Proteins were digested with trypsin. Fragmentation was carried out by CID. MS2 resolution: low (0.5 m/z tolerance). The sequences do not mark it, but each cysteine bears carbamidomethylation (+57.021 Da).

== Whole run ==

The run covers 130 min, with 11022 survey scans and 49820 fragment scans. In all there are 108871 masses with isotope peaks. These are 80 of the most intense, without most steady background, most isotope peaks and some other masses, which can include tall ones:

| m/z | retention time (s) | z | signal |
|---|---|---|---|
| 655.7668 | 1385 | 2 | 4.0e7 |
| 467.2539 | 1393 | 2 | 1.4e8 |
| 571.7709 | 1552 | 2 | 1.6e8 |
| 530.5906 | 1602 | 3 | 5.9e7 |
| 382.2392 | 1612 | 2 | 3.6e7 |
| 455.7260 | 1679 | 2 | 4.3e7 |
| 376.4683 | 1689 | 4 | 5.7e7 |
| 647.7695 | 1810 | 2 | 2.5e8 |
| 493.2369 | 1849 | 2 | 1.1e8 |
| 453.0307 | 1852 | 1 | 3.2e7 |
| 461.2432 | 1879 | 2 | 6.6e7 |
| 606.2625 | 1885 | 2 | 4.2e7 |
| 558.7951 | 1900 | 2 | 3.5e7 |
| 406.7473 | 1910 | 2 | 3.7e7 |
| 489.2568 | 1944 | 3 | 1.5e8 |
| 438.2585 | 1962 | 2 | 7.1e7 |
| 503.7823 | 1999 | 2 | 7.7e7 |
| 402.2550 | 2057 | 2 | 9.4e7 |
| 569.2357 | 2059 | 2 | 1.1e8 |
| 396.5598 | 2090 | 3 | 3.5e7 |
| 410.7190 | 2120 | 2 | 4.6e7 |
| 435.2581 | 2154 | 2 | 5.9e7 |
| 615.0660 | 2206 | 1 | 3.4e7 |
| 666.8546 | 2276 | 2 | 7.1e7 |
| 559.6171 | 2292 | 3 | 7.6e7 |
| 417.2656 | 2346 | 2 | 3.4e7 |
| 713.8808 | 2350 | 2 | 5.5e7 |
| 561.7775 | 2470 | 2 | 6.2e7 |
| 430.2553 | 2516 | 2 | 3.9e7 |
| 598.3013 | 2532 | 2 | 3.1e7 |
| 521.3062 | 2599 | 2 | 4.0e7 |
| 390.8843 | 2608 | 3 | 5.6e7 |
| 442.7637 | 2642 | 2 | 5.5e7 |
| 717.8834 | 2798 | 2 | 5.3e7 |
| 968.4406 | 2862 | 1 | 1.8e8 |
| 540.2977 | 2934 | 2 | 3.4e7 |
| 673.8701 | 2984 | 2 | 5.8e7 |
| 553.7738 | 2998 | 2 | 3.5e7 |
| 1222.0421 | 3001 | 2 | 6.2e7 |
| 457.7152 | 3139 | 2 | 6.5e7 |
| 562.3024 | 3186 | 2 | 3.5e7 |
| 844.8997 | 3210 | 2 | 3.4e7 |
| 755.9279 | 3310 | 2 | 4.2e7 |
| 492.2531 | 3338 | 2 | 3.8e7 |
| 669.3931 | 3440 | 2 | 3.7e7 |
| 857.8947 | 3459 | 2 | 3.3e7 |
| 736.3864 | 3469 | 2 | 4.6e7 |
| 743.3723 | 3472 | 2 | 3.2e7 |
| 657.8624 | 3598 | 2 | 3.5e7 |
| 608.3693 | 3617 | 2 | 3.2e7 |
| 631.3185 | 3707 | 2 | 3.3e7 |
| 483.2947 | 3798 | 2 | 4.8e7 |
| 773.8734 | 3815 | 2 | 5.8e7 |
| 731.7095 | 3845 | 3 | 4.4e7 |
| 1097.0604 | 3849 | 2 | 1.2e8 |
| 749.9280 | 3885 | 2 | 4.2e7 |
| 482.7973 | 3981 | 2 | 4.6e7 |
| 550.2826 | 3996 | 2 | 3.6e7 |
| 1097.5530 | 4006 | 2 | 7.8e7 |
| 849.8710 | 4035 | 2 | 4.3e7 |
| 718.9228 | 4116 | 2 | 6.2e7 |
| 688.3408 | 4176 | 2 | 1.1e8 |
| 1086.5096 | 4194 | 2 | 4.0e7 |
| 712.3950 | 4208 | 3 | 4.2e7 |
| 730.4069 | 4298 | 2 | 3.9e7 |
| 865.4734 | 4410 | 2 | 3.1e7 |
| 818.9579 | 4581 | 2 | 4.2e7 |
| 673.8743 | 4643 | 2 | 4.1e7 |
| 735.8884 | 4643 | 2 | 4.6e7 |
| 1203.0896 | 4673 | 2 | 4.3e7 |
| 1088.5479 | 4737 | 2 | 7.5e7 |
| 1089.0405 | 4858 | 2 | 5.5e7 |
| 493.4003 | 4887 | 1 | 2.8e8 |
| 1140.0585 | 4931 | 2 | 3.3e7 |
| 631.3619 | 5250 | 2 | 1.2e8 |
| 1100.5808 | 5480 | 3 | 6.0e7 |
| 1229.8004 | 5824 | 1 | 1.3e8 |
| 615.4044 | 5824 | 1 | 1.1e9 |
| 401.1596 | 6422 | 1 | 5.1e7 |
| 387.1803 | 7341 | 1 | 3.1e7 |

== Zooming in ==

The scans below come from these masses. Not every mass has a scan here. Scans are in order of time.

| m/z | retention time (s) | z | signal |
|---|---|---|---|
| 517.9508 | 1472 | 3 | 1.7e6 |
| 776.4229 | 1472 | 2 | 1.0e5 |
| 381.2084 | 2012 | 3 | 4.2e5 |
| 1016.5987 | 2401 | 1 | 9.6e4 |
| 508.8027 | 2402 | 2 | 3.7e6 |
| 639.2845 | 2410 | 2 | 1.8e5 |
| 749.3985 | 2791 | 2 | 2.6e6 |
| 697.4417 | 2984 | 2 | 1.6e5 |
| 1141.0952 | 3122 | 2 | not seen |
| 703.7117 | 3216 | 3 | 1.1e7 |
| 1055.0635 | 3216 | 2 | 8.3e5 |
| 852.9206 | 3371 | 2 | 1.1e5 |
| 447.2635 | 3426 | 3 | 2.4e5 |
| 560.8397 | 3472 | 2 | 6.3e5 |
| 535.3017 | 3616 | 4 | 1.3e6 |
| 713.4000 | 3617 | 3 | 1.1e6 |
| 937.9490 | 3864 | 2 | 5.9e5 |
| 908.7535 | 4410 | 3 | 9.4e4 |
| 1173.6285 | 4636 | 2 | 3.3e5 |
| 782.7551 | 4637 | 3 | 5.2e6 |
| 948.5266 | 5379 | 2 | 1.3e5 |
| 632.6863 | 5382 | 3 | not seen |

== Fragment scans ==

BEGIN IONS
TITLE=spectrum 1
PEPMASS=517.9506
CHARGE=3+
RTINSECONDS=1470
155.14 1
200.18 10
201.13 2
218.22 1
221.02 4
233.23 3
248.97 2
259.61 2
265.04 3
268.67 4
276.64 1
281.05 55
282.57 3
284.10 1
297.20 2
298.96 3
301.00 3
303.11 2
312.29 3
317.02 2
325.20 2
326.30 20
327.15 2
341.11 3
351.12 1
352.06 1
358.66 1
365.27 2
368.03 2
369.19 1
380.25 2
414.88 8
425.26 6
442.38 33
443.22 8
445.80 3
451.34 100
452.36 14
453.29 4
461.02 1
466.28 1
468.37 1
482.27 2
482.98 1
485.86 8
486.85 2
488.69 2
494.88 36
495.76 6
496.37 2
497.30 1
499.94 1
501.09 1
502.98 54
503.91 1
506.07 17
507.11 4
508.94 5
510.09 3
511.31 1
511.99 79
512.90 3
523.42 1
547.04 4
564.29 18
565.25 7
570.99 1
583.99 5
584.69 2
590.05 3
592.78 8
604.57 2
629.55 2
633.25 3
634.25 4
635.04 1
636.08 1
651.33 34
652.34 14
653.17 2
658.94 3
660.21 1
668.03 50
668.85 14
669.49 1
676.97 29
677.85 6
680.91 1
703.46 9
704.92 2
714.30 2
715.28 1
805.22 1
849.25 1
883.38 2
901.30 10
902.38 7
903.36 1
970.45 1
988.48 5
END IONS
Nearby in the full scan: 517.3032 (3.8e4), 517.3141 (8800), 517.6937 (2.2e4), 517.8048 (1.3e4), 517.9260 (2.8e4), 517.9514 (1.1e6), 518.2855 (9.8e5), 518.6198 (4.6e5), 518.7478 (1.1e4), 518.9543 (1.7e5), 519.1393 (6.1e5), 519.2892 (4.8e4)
Peak annotations:
y8: 901.30
y8(2+): 451.34
y9: 988.48
y9(2+): 494.88
y11(2+): 592.78
y13(2+): 676.97
b2: 200.18
b5(2+): 233.23
b6: 564.29
b7: 651.33
b7(2+): 326.30
b9(2+): 425.26
b10(2+): 482.27
b13(2+): 668.03
y9-H2O(2+): 485.86
y6 or b14(2+): 703.46
prec-H2O(3+): 511.99
b6 isotope: 565.25
b7 isotope: 652.34
y8 isotope: 902.38
First choice: AKPAPVSPTNEELAK [near certain]

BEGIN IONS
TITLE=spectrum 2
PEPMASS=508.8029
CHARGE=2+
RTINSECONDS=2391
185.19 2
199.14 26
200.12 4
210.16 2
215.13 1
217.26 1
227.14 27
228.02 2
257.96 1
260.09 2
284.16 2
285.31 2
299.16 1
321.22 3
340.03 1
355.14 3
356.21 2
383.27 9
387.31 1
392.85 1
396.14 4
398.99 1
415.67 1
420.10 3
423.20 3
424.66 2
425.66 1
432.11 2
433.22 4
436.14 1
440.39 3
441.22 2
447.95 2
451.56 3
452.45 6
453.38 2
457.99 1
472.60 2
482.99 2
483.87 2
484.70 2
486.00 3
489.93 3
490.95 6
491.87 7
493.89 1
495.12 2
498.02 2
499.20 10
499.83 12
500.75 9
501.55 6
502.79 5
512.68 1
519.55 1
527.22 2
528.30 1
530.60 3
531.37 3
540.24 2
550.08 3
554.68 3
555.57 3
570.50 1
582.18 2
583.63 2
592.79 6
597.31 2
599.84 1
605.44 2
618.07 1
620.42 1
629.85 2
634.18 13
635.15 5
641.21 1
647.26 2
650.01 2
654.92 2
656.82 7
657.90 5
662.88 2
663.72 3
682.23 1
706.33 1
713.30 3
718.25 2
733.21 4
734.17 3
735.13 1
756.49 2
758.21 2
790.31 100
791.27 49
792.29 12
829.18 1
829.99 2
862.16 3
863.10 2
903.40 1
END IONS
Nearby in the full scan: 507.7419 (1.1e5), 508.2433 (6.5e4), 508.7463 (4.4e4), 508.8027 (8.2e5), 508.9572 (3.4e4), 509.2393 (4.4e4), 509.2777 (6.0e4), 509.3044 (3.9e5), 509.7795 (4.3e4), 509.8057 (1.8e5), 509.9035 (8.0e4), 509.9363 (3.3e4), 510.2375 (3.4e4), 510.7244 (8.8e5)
Peak annotations:
y3: 321.22
y4: 420.10
y6: 634.18
y7: 733.21
y8: 790.31
b2: 227.14
b3: 284.16
b4: 383.27
a2: 199.14
a4: 355.14
prec-H2O(2+): 499.83
y6 isotope: 635.15
y8 isotope: 791.27
First choice: IIGVDVVSSK [very likely]

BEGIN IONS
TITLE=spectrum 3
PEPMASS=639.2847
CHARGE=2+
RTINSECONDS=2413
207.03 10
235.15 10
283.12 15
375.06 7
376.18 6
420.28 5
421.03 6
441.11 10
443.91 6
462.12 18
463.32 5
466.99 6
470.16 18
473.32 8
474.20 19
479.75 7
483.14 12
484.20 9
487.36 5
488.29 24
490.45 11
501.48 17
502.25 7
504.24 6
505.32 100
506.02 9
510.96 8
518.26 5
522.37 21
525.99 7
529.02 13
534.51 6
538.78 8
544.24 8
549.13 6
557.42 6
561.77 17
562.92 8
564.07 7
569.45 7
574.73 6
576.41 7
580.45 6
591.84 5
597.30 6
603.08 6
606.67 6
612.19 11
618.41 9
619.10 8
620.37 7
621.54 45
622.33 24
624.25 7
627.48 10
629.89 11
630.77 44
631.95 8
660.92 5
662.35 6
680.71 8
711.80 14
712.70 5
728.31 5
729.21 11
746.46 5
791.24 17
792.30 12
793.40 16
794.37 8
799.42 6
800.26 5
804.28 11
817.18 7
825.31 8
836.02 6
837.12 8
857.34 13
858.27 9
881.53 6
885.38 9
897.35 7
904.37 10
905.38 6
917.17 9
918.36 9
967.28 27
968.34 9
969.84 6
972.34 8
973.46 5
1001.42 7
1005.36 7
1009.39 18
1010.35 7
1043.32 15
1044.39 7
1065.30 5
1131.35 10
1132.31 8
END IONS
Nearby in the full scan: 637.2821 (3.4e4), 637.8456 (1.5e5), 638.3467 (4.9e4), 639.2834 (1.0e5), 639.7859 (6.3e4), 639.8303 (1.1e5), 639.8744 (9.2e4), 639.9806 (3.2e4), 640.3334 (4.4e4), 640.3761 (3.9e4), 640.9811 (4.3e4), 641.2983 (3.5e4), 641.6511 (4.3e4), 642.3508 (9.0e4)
Peak annotations: none made
First choice: unknown

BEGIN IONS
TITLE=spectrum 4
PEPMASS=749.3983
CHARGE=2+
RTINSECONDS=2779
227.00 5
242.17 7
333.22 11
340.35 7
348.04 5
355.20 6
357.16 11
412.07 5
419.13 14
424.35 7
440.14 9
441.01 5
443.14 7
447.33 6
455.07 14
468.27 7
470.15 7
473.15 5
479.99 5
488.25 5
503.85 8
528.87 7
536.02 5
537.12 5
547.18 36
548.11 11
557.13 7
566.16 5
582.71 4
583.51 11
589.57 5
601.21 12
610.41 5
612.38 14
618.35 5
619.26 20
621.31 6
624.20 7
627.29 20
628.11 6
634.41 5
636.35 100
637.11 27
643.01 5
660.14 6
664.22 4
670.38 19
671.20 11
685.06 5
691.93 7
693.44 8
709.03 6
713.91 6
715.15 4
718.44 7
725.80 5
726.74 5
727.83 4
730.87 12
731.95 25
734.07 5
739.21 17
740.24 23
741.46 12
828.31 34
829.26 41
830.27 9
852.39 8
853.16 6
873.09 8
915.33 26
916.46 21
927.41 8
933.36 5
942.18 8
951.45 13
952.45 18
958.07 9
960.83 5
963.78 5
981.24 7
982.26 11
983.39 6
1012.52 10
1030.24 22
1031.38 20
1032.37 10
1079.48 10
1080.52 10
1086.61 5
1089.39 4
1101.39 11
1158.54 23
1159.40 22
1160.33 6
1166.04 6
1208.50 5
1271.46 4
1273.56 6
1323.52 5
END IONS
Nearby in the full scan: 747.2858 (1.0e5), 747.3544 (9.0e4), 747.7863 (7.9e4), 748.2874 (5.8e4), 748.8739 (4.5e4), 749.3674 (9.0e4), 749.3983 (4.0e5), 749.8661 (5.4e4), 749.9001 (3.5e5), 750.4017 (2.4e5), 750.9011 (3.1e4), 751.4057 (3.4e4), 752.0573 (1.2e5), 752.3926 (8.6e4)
Peak annotations:
y3: 419.13
y4: 547.18
y5: 660.14
y7: 828.31
y8: 915.33
y9: 1030.24
y10: 1101.39
y11: 1158.54
y12: 1271.46
y12(2+): 636.35
b2: 227.00
b5: 468.27
b7: 670.38
b10: 951.45
b11: 1079.48
b12: 1208.50
b13: 1323.52
b10-H2O: 933.36
a5: 440.14
prec-H2O(2+): 740.24
y4 isotope: 548.11
b7 isotope: 671.20
First choice: LILGADSPAIQEDR [near certain]

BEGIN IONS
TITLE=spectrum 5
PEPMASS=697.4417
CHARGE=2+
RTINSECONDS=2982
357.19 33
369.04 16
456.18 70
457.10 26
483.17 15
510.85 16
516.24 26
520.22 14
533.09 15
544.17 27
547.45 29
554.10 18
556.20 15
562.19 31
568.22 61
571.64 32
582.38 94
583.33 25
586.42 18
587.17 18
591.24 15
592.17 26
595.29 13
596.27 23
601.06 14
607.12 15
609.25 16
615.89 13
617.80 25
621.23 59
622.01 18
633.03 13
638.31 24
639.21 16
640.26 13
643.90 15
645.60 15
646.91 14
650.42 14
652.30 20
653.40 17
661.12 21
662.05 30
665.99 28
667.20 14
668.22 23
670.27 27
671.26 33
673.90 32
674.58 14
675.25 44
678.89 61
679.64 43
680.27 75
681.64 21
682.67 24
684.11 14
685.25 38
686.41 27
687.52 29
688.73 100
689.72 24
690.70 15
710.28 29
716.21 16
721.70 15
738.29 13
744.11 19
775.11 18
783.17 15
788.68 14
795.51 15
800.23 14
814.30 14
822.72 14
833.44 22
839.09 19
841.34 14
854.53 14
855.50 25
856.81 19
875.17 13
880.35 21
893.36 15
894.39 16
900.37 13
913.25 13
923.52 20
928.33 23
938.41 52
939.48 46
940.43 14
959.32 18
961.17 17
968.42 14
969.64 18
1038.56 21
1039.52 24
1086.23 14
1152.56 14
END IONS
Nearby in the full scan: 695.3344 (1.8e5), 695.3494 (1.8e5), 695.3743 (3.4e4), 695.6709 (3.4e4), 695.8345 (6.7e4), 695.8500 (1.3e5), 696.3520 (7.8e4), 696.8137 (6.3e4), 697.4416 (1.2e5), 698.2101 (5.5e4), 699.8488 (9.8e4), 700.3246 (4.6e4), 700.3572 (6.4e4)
Peak annotations:
y3: 357.19
y4: 456.18
y9: 968.42
y10: 1039.52
y11: 1152.56
b5: 483.17
b7: 710.28
b9: 938.41
prec-H2O(2+): 688.73
y4 isotope: 457.10
First choice: KLIAGQVLDVPLK [near certain]

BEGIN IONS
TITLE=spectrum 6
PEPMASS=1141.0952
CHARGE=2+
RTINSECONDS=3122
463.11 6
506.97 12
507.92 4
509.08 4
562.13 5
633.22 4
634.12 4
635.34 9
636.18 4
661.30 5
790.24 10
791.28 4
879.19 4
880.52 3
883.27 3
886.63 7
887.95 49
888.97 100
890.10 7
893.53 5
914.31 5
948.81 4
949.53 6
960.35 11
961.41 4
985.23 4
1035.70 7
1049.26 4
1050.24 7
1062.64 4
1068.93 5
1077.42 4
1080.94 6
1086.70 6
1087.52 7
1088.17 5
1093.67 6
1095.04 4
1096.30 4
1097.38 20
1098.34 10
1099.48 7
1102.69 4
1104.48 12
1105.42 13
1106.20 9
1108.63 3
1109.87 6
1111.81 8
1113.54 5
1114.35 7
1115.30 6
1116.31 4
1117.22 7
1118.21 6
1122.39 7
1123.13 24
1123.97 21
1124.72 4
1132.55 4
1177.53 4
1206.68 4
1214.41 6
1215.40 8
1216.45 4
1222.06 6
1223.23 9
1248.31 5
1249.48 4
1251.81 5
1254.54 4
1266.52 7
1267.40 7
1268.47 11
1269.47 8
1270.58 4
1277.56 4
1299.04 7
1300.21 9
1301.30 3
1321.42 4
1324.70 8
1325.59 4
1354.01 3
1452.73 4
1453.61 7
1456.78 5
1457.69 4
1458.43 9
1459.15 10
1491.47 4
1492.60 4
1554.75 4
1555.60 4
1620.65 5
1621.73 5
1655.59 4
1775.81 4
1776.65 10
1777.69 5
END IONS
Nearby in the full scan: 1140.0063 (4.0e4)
Peak annotations:
y5: 463.11
y6: 562.13
y7: 661.30
y8: 790.24
y10: 960.35
y11: 1097.38
y13: 1324.70
y14: 1453.61
y15: 1554.75
y16: 1655.59
y22(2+): 1105.42
b13: 1321.42
b16: 1620.65
y8 isotope: 791.28
y10 isotope: 961.41
y11 isotope: 1098.34
y13 isotope: 1325.59
y15 isotope: 1555.60
b16 isotope: 1621.73
First choice: ALAEAGLTTENIHAVEVVGSGSR [very likely]

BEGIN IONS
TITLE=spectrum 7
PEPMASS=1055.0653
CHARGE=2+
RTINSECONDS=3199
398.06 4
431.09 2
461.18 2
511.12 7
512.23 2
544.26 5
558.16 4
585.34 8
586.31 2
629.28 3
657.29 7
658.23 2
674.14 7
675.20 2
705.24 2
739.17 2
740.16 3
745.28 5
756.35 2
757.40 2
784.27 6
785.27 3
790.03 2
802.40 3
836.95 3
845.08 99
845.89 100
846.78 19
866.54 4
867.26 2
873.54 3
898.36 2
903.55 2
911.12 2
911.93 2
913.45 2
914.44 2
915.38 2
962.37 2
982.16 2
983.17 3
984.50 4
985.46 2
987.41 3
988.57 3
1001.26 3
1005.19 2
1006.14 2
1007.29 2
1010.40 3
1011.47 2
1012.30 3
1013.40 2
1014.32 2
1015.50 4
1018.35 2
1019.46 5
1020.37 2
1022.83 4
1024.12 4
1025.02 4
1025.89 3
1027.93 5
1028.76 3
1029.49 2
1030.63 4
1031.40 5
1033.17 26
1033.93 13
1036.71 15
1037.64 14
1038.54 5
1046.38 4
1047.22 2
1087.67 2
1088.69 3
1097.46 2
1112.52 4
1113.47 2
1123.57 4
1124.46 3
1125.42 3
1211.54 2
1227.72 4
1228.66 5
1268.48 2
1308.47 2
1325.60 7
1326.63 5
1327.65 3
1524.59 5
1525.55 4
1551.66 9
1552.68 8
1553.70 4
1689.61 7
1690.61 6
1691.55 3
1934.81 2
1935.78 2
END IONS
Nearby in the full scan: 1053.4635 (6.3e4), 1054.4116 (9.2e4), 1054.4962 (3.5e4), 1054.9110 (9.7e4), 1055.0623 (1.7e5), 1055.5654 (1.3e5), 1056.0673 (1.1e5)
Peak annotations:
y5: 585.34
y8: 913.45
y9: 984.50
y10: 1112.52
y11: 1211.54
y12: 1325.60
y14: 1551.66
b5: 558.16
b7: 784.27
b8: 898.36
b10: 1125.42
b14: 1524.59
b18: 1934.81
a7: 756.35
b16-H2O(2+) or y15-H2O(2+): 845.89
y5 isotope: 586.31
b7 isotope: 785.27
y9 isotope: 985.46
y10 isotope: 1113.47
y12 isotope: 1326.63
b14 isotope: 1525.55
y14 isotope: 1552.68
b18 isotope: 1935.78
First choice: TWGGRPENVQAAQEALLIR [near certain]

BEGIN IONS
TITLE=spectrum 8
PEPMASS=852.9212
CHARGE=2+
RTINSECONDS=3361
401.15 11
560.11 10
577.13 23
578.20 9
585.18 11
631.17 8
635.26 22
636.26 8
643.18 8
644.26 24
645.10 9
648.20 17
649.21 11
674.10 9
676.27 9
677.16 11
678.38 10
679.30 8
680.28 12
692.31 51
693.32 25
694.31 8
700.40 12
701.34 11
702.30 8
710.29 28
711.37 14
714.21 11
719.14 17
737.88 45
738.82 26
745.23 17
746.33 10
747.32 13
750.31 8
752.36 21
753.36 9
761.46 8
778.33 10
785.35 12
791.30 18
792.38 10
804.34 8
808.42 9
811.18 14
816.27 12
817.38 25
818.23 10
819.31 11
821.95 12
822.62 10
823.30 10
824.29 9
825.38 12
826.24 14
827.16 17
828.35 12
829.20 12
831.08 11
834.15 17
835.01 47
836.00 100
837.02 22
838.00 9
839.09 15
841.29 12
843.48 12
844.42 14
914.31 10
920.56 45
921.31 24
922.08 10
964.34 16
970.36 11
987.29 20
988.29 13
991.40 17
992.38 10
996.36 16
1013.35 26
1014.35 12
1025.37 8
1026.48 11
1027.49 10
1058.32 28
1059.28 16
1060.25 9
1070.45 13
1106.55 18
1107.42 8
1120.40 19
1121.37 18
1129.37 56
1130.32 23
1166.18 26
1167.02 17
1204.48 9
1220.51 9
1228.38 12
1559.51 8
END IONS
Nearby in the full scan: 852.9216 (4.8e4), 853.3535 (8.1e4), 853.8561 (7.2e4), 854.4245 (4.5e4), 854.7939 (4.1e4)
Peak annotations:
y5: 635.26
y6: 692.31
y7: 791.30
y8: 920.56
y9: 991.40
y10: 1120.40
b6: 585.18
b7: 714.21
b8: 785.35
b9: 914.31
b10: 1013.35
b11: 1070.45
y5 isotope: 636.26
y6 isotope: 693.32
y7 isotope: 792.38
y9 isotope: 992.38
b10 isotope: 1014.35
First choice: LDEGAVEAEVGPLDYK [very likely]

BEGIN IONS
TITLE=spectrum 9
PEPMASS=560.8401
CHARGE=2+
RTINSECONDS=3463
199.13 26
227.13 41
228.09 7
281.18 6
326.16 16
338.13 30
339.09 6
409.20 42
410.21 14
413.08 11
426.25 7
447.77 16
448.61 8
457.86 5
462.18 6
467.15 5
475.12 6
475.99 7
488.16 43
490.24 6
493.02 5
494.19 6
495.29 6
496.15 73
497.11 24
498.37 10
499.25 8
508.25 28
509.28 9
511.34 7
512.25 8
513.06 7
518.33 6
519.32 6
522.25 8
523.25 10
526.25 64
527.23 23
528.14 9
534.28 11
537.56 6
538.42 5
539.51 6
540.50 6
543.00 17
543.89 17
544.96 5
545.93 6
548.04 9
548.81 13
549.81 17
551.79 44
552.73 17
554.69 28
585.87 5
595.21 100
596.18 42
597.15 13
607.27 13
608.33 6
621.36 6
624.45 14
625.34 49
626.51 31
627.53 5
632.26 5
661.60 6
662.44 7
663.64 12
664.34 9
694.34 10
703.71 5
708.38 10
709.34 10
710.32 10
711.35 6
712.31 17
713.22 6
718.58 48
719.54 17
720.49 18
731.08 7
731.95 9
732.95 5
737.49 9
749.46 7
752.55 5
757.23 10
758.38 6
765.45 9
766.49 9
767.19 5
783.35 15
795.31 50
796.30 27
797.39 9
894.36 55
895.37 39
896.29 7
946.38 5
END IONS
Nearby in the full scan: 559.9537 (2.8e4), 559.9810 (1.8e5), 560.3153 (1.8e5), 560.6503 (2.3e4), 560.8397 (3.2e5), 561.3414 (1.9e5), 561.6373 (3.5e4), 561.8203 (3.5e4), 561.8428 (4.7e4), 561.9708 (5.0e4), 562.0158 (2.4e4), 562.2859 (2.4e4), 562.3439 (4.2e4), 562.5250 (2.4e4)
Peak annotations:
y2: 338.13
y3: 409.20
y4: 496.15
y5: 595.21
y6: 708.38
y7: 795.31
y8: 894.36
y8(2+): 447.77
b2: 227.13
b3: 326.16
b4: 413.08
b5: 526.25
b6: 625.34
b7: 712.31
b8: 783.35
b9: 946.38
b5-H2O: 508.25
b6-H2O: 607.27
b7-H2O: 694.34
b8-H2O: 765.45
a2: 199.13
prec-H2O(2+): 551.79
y3 isotope: 410.21
y4 isotope: 497.11
b5-H2O isotope: 509.28
b5 isotope: 527.23
y5 isotope: 596.18
b6-H2O isotope: 608.33
b7 isotope: 713.22
y7 isotope: 796.30
y8 isotope: 895.37
First choice: LLVSLVSAYR [near certain]

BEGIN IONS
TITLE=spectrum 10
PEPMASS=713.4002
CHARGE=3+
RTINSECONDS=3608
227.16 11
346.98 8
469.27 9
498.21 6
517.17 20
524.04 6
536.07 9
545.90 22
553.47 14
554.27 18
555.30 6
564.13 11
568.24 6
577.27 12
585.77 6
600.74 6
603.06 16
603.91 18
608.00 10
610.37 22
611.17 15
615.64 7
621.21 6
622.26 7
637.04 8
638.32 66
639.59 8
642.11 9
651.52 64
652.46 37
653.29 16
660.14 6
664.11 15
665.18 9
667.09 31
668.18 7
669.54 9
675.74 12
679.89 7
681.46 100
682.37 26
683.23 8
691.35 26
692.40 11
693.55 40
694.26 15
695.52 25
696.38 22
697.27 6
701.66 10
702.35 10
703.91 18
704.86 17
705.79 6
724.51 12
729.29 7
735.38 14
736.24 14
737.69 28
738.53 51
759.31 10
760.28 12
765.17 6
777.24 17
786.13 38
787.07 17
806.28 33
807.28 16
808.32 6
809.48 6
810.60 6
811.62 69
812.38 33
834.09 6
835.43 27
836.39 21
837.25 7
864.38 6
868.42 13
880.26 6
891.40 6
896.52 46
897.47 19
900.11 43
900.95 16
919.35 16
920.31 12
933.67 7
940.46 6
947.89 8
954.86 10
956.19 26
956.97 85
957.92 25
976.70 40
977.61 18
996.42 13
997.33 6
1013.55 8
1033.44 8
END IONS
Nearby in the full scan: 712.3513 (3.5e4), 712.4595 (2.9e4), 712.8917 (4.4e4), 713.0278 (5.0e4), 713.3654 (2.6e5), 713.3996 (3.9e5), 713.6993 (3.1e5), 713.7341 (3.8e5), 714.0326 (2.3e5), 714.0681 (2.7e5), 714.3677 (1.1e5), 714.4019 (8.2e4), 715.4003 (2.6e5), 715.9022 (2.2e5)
Peak annotations:
y6: 691.35
y7: 806.28
y8: 919.35
y9(2+): 517.17
y13(2+): 735.38
y14(2+): 786.13
y16(2+): 900.11
y17(2+): 956.97
b2: 227.16
b4: 469.27
b5: 568.24
b6: 669.54
b11(2+): 610.37
b12(2+): 667.09
b13(2+): 724.51
y11(2+) or y17(3+): 638.32
y15(2+) or a8: 835.43
y6 isotope: 692.40
y7 isotope: 807.28
First choice: LLLEVTGHKDLLDGNPYLK [near certain]

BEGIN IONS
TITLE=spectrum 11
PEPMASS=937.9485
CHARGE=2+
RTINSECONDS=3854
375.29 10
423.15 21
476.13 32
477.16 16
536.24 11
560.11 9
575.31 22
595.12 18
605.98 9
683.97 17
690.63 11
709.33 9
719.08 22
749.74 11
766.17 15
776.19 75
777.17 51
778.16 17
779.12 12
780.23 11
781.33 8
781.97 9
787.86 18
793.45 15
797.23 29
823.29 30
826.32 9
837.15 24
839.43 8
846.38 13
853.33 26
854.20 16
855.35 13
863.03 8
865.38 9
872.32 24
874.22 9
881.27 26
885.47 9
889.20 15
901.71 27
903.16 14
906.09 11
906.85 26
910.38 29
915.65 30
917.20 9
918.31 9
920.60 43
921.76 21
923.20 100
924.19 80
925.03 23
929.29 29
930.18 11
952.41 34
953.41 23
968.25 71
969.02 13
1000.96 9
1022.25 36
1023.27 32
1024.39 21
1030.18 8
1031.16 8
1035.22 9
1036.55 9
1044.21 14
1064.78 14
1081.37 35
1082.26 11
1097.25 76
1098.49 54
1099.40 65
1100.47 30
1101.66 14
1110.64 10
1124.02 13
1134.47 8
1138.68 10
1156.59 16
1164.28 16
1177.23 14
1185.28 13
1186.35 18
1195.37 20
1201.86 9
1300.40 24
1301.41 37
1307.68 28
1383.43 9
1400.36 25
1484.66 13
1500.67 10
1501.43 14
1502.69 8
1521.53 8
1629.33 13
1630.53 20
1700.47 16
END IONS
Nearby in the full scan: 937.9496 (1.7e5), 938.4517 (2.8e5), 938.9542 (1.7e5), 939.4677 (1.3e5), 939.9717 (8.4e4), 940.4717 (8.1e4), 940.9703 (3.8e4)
Peak annotations:
y6: 719.08
y7: 776.19
y8: 923.20
y9: 1022.25
y11: 1300.40
y13(2+): 781.97
b5: 575.31
b7: 853.33
b8: 952.41
b9: 1099.40
b10: 1156.59
b13: 1500.67
b9-H2O: 1081.37
y4 or b4: 476.13
b7 isotope: 854.20
b8 isotope: 953.41
b9-H2O isotope: 1082.26
b9 isotope: 1100.47
First choice: ALQYVDYVFGNETEAR [near certain]

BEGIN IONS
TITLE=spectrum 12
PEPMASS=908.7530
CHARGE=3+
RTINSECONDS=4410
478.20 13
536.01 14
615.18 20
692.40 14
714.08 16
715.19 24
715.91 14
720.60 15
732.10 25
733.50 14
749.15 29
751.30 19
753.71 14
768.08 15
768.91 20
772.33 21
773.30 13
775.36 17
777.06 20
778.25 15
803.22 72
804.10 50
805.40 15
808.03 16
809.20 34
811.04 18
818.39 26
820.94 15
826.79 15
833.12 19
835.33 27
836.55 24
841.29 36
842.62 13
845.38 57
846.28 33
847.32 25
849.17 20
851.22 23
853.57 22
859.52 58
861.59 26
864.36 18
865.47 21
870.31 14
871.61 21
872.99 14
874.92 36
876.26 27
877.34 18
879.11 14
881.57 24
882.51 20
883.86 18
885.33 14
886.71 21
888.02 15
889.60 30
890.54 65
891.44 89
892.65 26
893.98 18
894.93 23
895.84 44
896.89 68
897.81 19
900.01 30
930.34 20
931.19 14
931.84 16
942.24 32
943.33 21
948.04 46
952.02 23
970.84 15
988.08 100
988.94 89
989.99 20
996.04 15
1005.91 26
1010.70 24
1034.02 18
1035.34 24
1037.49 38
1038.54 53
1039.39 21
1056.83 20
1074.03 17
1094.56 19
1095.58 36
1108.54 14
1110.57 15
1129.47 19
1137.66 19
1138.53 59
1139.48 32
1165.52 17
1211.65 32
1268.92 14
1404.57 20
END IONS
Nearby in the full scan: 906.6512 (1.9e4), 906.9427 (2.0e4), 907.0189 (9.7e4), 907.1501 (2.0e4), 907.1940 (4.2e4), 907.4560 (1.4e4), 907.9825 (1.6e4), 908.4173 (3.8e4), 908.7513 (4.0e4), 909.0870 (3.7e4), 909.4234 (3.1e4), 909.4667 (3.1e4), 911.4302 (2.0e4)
Peak annotations:
y7: 818.39
y14(2+): 845.38
y15(2+): 894.93
y17(2+): 988.08
y18(2+): 1037.49
y19(2+): 1094.56
y20(2+): 1138.53
y21(2+): 1211.65
b8: 864.36
b13(2+): 751.30
b14(2+): 808.03
First choice: DADFSNVDAVFCCLPHGTTQDIIK with an M+1 precursor [very likely]

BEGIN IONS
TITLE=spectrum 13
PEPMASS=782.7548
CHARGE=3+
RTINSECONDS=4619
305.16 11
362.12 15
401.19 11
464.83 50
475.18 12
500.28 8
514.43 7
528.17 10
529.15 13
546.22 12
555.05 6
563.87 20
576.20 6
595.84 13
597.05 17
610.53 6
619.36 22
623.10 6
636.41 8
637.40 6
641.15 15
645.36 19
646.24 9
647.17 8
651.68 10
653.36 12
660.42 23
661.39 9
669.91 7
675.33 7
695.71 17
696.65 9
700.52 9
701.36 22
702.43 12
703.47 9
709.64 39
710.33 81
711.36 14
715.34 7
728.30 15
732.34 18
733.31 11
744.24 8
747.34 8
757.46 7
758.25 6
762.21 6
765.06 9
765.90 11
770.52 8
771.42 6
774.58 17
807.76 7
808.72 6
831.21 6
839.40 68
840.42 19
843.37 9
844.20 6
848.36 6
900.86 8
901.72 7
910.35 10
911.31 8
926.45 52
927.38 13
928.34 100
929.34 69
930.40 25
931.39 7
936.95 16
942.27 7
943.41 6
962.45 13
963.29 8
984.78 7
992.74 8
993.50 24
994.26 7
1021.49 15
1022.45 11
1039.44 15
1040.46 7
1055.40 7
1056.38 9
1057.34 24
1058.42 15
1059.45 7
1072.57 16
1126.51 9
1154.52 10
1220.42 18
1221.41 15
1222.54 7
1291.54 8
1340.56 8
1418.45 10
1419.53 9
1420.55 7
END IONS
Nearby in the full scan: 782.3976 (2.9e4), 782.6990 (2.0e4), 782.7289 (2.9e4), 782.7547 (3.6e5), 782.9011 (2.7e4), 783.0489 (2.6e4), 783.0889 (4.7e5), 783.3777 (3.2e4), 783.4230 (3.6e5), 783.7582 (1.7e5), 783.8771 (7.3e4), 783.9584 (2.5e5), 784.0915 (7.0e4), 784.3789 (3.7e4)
Peak annotations:
y3: 305.16
y4: 362.12
y5: 475.18
y6: 546.22
y7: 732.34
y8: 831.21
y9: 928.34
y9(2+): 464.83
y10: 1057.34
y11: 1220.42
y11(2+): 610.53
y12: 1291.54
b6: 744.24
b7: 843.37
b8: 942.27
b9: 1055.40
b10: 1126.51
b10(2+): 563.87
b11(2+): 645.36
b12: 1418.45
b12(2+): 710.33
b14(2+): 807.76
b18(2+): 1021.49
y9-H2O: 910.35
b11-H2O(2+): 636.41
b9(2+) or y6-H2O: 528.17
b4 or y10(2+): 529.15
y18-H2O(2+) or b17(2+): 993.50
y7 isotope: 733.31
b7 isotope: 844.20
y9 isotope: 929.34
y10 isotope: 1058.42
y11 isotope: 1221.41
b12 isotope: 1419.53
First choice: VKDWTNVVIAYEPVWAIGTGK [very likely] or IKDWTNVVVAYEPVWAIGTGK [long shot]
Different peptides fit this precursor.

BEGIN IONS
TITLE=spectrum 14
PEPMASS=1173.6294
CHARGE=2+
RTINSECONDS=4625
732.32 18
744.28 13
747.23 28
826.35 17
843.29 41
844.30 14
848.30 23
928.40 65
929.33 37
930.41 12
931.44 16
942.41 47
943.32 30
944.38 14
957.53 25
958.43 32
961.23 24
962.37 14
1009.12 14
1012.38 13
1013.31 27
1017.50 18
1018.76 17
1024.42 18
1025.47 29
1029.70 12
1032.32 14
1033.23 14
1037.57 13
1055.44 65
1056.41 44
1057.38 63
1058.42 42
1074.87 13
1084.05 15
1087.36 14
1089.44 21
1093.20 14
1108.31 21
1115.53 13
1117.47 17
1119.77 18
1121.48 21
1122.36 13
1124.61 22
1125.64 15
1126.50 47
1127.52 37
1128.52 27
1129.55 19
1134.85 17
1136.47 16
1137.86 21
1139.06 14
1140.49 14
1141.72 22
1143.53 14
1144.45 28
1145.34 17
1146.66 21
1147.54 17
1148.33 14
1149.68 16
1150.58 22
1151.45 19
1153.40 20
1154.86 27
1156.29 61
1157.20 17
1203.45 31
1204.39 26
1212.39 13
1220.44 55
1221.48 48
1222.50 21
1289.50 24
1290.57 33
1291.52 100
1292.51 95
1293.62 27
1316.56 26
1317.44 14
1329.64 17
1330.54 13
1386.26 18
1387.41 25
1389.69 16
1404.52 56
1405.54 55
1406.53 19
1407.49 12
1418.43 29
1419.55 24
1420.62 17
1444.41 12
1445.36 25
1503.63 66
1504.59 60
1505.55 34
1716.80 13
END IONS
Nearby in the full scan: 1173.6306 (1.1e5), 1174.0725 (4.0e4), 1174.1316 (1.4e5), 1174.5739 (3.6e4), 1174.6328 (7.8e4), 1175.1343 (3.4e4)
Same neutral mass as scan 13, at another charge and at about the same time. Shared peaks include scan 13's b8, b9, b10, y7, y9, y10, y11 and y12.
Peak annotations:
y7: 732.32
y9: 928.40
y10: 1057.38
y11: 1220.44
y12: 1291.52
y13: 1404.52
y14: 1503.63
y16: 1716.80
b6: 744.28
b7: 843.29
b8: 942.41
b9: 1055.44
b10: 1126.50
b11: 1289.50
b7-NH3: 826.35
b7 isotope: 844.30
y9 isotope: 929.33
b8 isotope: 943.32
b9 isotope: 1056.41
y10 isotope: 1058.42
b10 isotope: 1127.52
y11 isotope: 1221.48
y12 isotope: 1292.51
y13 isotope: 1405.54
y14 isotope: 1504.59
First choice: VKDWTNVVIAYEPVWAIGTGK [very likely]

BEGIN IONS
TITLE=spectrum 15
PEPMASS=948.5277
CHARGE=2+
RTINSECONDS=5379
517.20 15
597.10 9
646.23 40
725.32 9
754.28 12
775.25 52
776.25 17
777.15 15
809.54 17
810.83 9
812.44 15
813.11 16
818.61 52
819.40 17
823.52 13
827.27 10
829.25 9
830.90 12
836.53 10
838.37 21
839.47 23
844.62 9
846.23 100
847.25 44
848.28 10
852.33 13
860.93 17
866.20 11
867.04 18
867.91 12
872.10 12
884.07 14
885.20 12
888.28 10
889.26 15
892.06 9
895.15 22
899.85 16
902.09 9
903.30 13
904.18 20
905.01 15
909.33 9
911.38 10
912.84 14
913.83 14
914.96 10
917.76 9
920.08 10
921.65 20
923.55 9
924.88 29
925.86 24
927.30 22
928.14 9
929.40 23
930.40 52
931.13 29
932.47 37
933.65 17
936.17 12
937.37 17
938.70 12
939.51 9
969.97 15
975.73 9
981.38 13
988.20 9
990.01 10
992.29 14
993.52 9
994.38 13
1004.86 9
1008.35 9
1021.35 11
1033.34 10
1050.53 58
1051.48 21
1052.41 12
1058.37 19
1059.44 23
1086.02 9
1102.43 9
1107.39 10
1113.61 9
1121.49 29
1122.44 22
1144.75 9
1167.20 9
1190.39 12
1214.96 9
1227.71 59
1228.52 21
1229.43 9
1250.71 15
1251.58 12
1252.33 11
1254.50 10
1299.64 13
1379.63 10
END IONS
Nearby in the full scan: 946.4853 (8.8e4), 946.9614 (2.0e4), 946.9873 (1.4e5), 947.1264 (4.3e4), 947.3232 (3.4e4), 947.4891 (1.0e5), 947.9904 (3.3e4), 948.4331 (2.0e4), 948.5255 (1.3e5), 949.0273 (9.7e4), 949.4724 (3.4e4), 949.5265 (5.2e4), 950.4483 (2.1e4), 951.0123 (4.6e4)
Peak annotations:
y4: 517.20
y5: 646.23
y6: 775.25
y7: 846.23
y9: 1058.37
y11: 1299.64
y16(2+): 892.06
b7: 725.32
b8: 838.37
b10: 1050.53
b11: 1121.49
b12: 1250.71
b13: 1379.63
y7-NH3: 829.25
y8-H2O: 927.30
y6 isotope: 776.25
y7 isotope: 847.25
y8-H2O isotope: 928.14
b10 isotope: 1051.48
b11 isotope: 1122.44
b12 isotope: 1251.58
First choice: IADILAQLLVAEENVER [near certain]

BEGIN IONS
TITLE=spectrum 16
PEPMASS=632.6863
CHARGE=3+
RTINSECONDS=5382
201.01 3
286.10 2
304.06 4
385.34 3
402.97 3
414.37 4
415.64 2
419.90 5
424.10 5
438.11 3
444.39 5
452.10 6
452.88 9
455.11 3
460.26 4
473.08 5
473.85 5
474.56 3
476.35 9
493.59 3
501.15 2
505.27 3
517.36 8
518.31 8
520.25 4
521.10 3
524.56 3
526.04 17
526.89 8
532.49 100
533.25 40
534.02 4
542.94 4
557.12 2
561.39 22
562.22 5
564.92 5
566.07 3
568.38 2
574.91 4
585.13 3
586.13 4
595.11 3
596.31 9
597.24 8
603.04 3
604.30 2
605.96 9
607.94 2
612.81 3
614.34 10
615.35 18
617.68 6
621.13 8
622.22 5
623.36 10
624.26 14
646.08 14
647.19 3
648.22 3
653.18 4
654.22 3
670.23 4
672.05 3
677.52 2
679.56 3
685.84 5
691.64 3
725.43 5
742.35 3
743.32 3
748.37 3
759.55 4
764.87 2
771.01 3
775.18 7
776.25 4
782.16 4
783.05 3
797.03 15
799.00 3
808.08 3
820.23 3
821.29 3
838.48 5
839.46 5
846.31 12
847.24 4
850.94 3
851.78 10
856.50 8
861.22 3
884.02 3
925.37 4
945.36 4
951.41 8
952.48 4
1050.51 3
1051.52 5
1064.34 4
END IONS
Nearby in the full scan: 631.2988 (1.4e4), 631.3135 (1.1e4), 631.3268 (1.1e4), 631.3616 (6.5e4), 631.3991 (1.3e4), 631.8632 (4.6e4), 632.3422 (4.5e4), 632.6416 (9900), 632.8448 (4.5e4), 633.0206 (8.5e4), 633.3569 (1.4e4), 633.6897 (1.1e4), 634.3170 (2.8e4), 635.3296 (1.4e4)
The same neutral mass as scan 15, at another charge and at about the same time. Recurring here: scan 15's b8, b10, y5, y6 and y7.
Peak annotations:
y2: 304.06
y5: 646.08
y6: 775.18
y7: 846.31
y8: 945.36
y15(2+): 856.50
b8: 838.48
b9: 951.41
b9(2+): 476.35
b10: 1050.51
b11(2+): 561.39
b15(2+): 797.03
b5 or b10(2+): 526.04
y5 isotope: 647.19
y6 isotope: 776.25
y7 isotope: 847.24
b9 isotope: 952.48
First choice: IADILAQLLVAEENVER [near certain]

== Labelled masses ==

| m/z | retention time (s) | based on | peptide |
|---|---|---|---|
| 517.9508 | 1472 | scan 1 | AKPAPVSPTNEELAK |
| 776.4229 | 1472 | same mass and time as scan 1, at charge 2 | AKPAPVSPTNEELAK |
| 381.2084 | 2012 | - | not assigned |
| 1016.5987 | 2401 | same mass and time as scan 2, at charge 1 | IIGVDVVSSK |
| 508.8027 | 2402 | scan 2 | IIGVDVVSSK |
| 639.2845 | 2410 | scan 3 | not assigned |
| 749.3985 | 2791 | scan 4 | LILGADSPAIQEDR |
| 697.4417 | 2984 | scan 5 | KLIAGQVLDVPLK |
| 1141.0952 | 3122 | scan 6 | ALAEAGLTTENIHAVEVVGSGSR |
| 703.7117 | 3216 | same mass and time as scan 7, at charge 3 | TWGGRPENVQAAQEALLIR |
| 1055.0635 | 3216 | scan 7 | TWGGRPENVQAAQEALLIR |
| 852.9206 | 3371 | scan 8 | LDEGAVEAEVGPLDYK |
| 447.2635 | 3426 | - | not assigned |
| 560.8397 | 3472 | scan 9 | LLVSLVSAYR |
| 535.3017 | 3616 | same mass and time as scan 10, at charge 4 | LLLEVTGHKDLLDGNPYLK |
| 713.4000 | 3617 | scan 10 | LLLEVTGHKDLLDGNPYLK |
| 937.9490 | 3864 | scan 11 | ALQYVDYVFGNETEAR |
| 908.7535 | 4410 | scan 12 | DADFSNVDAVFCCLPHGTTQDIIK with an M+1 precursor |
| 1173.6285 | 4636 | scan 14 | VKDWTNVVIAYEPVWAIGTGK |
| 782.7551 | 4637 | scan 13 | VKDWTNVVIAYEPVWAIGTGK |
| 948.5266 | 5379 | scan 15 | IADILAQLLVAEENVER |
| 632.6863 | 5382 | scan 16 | IADILAQLLVAEENVER |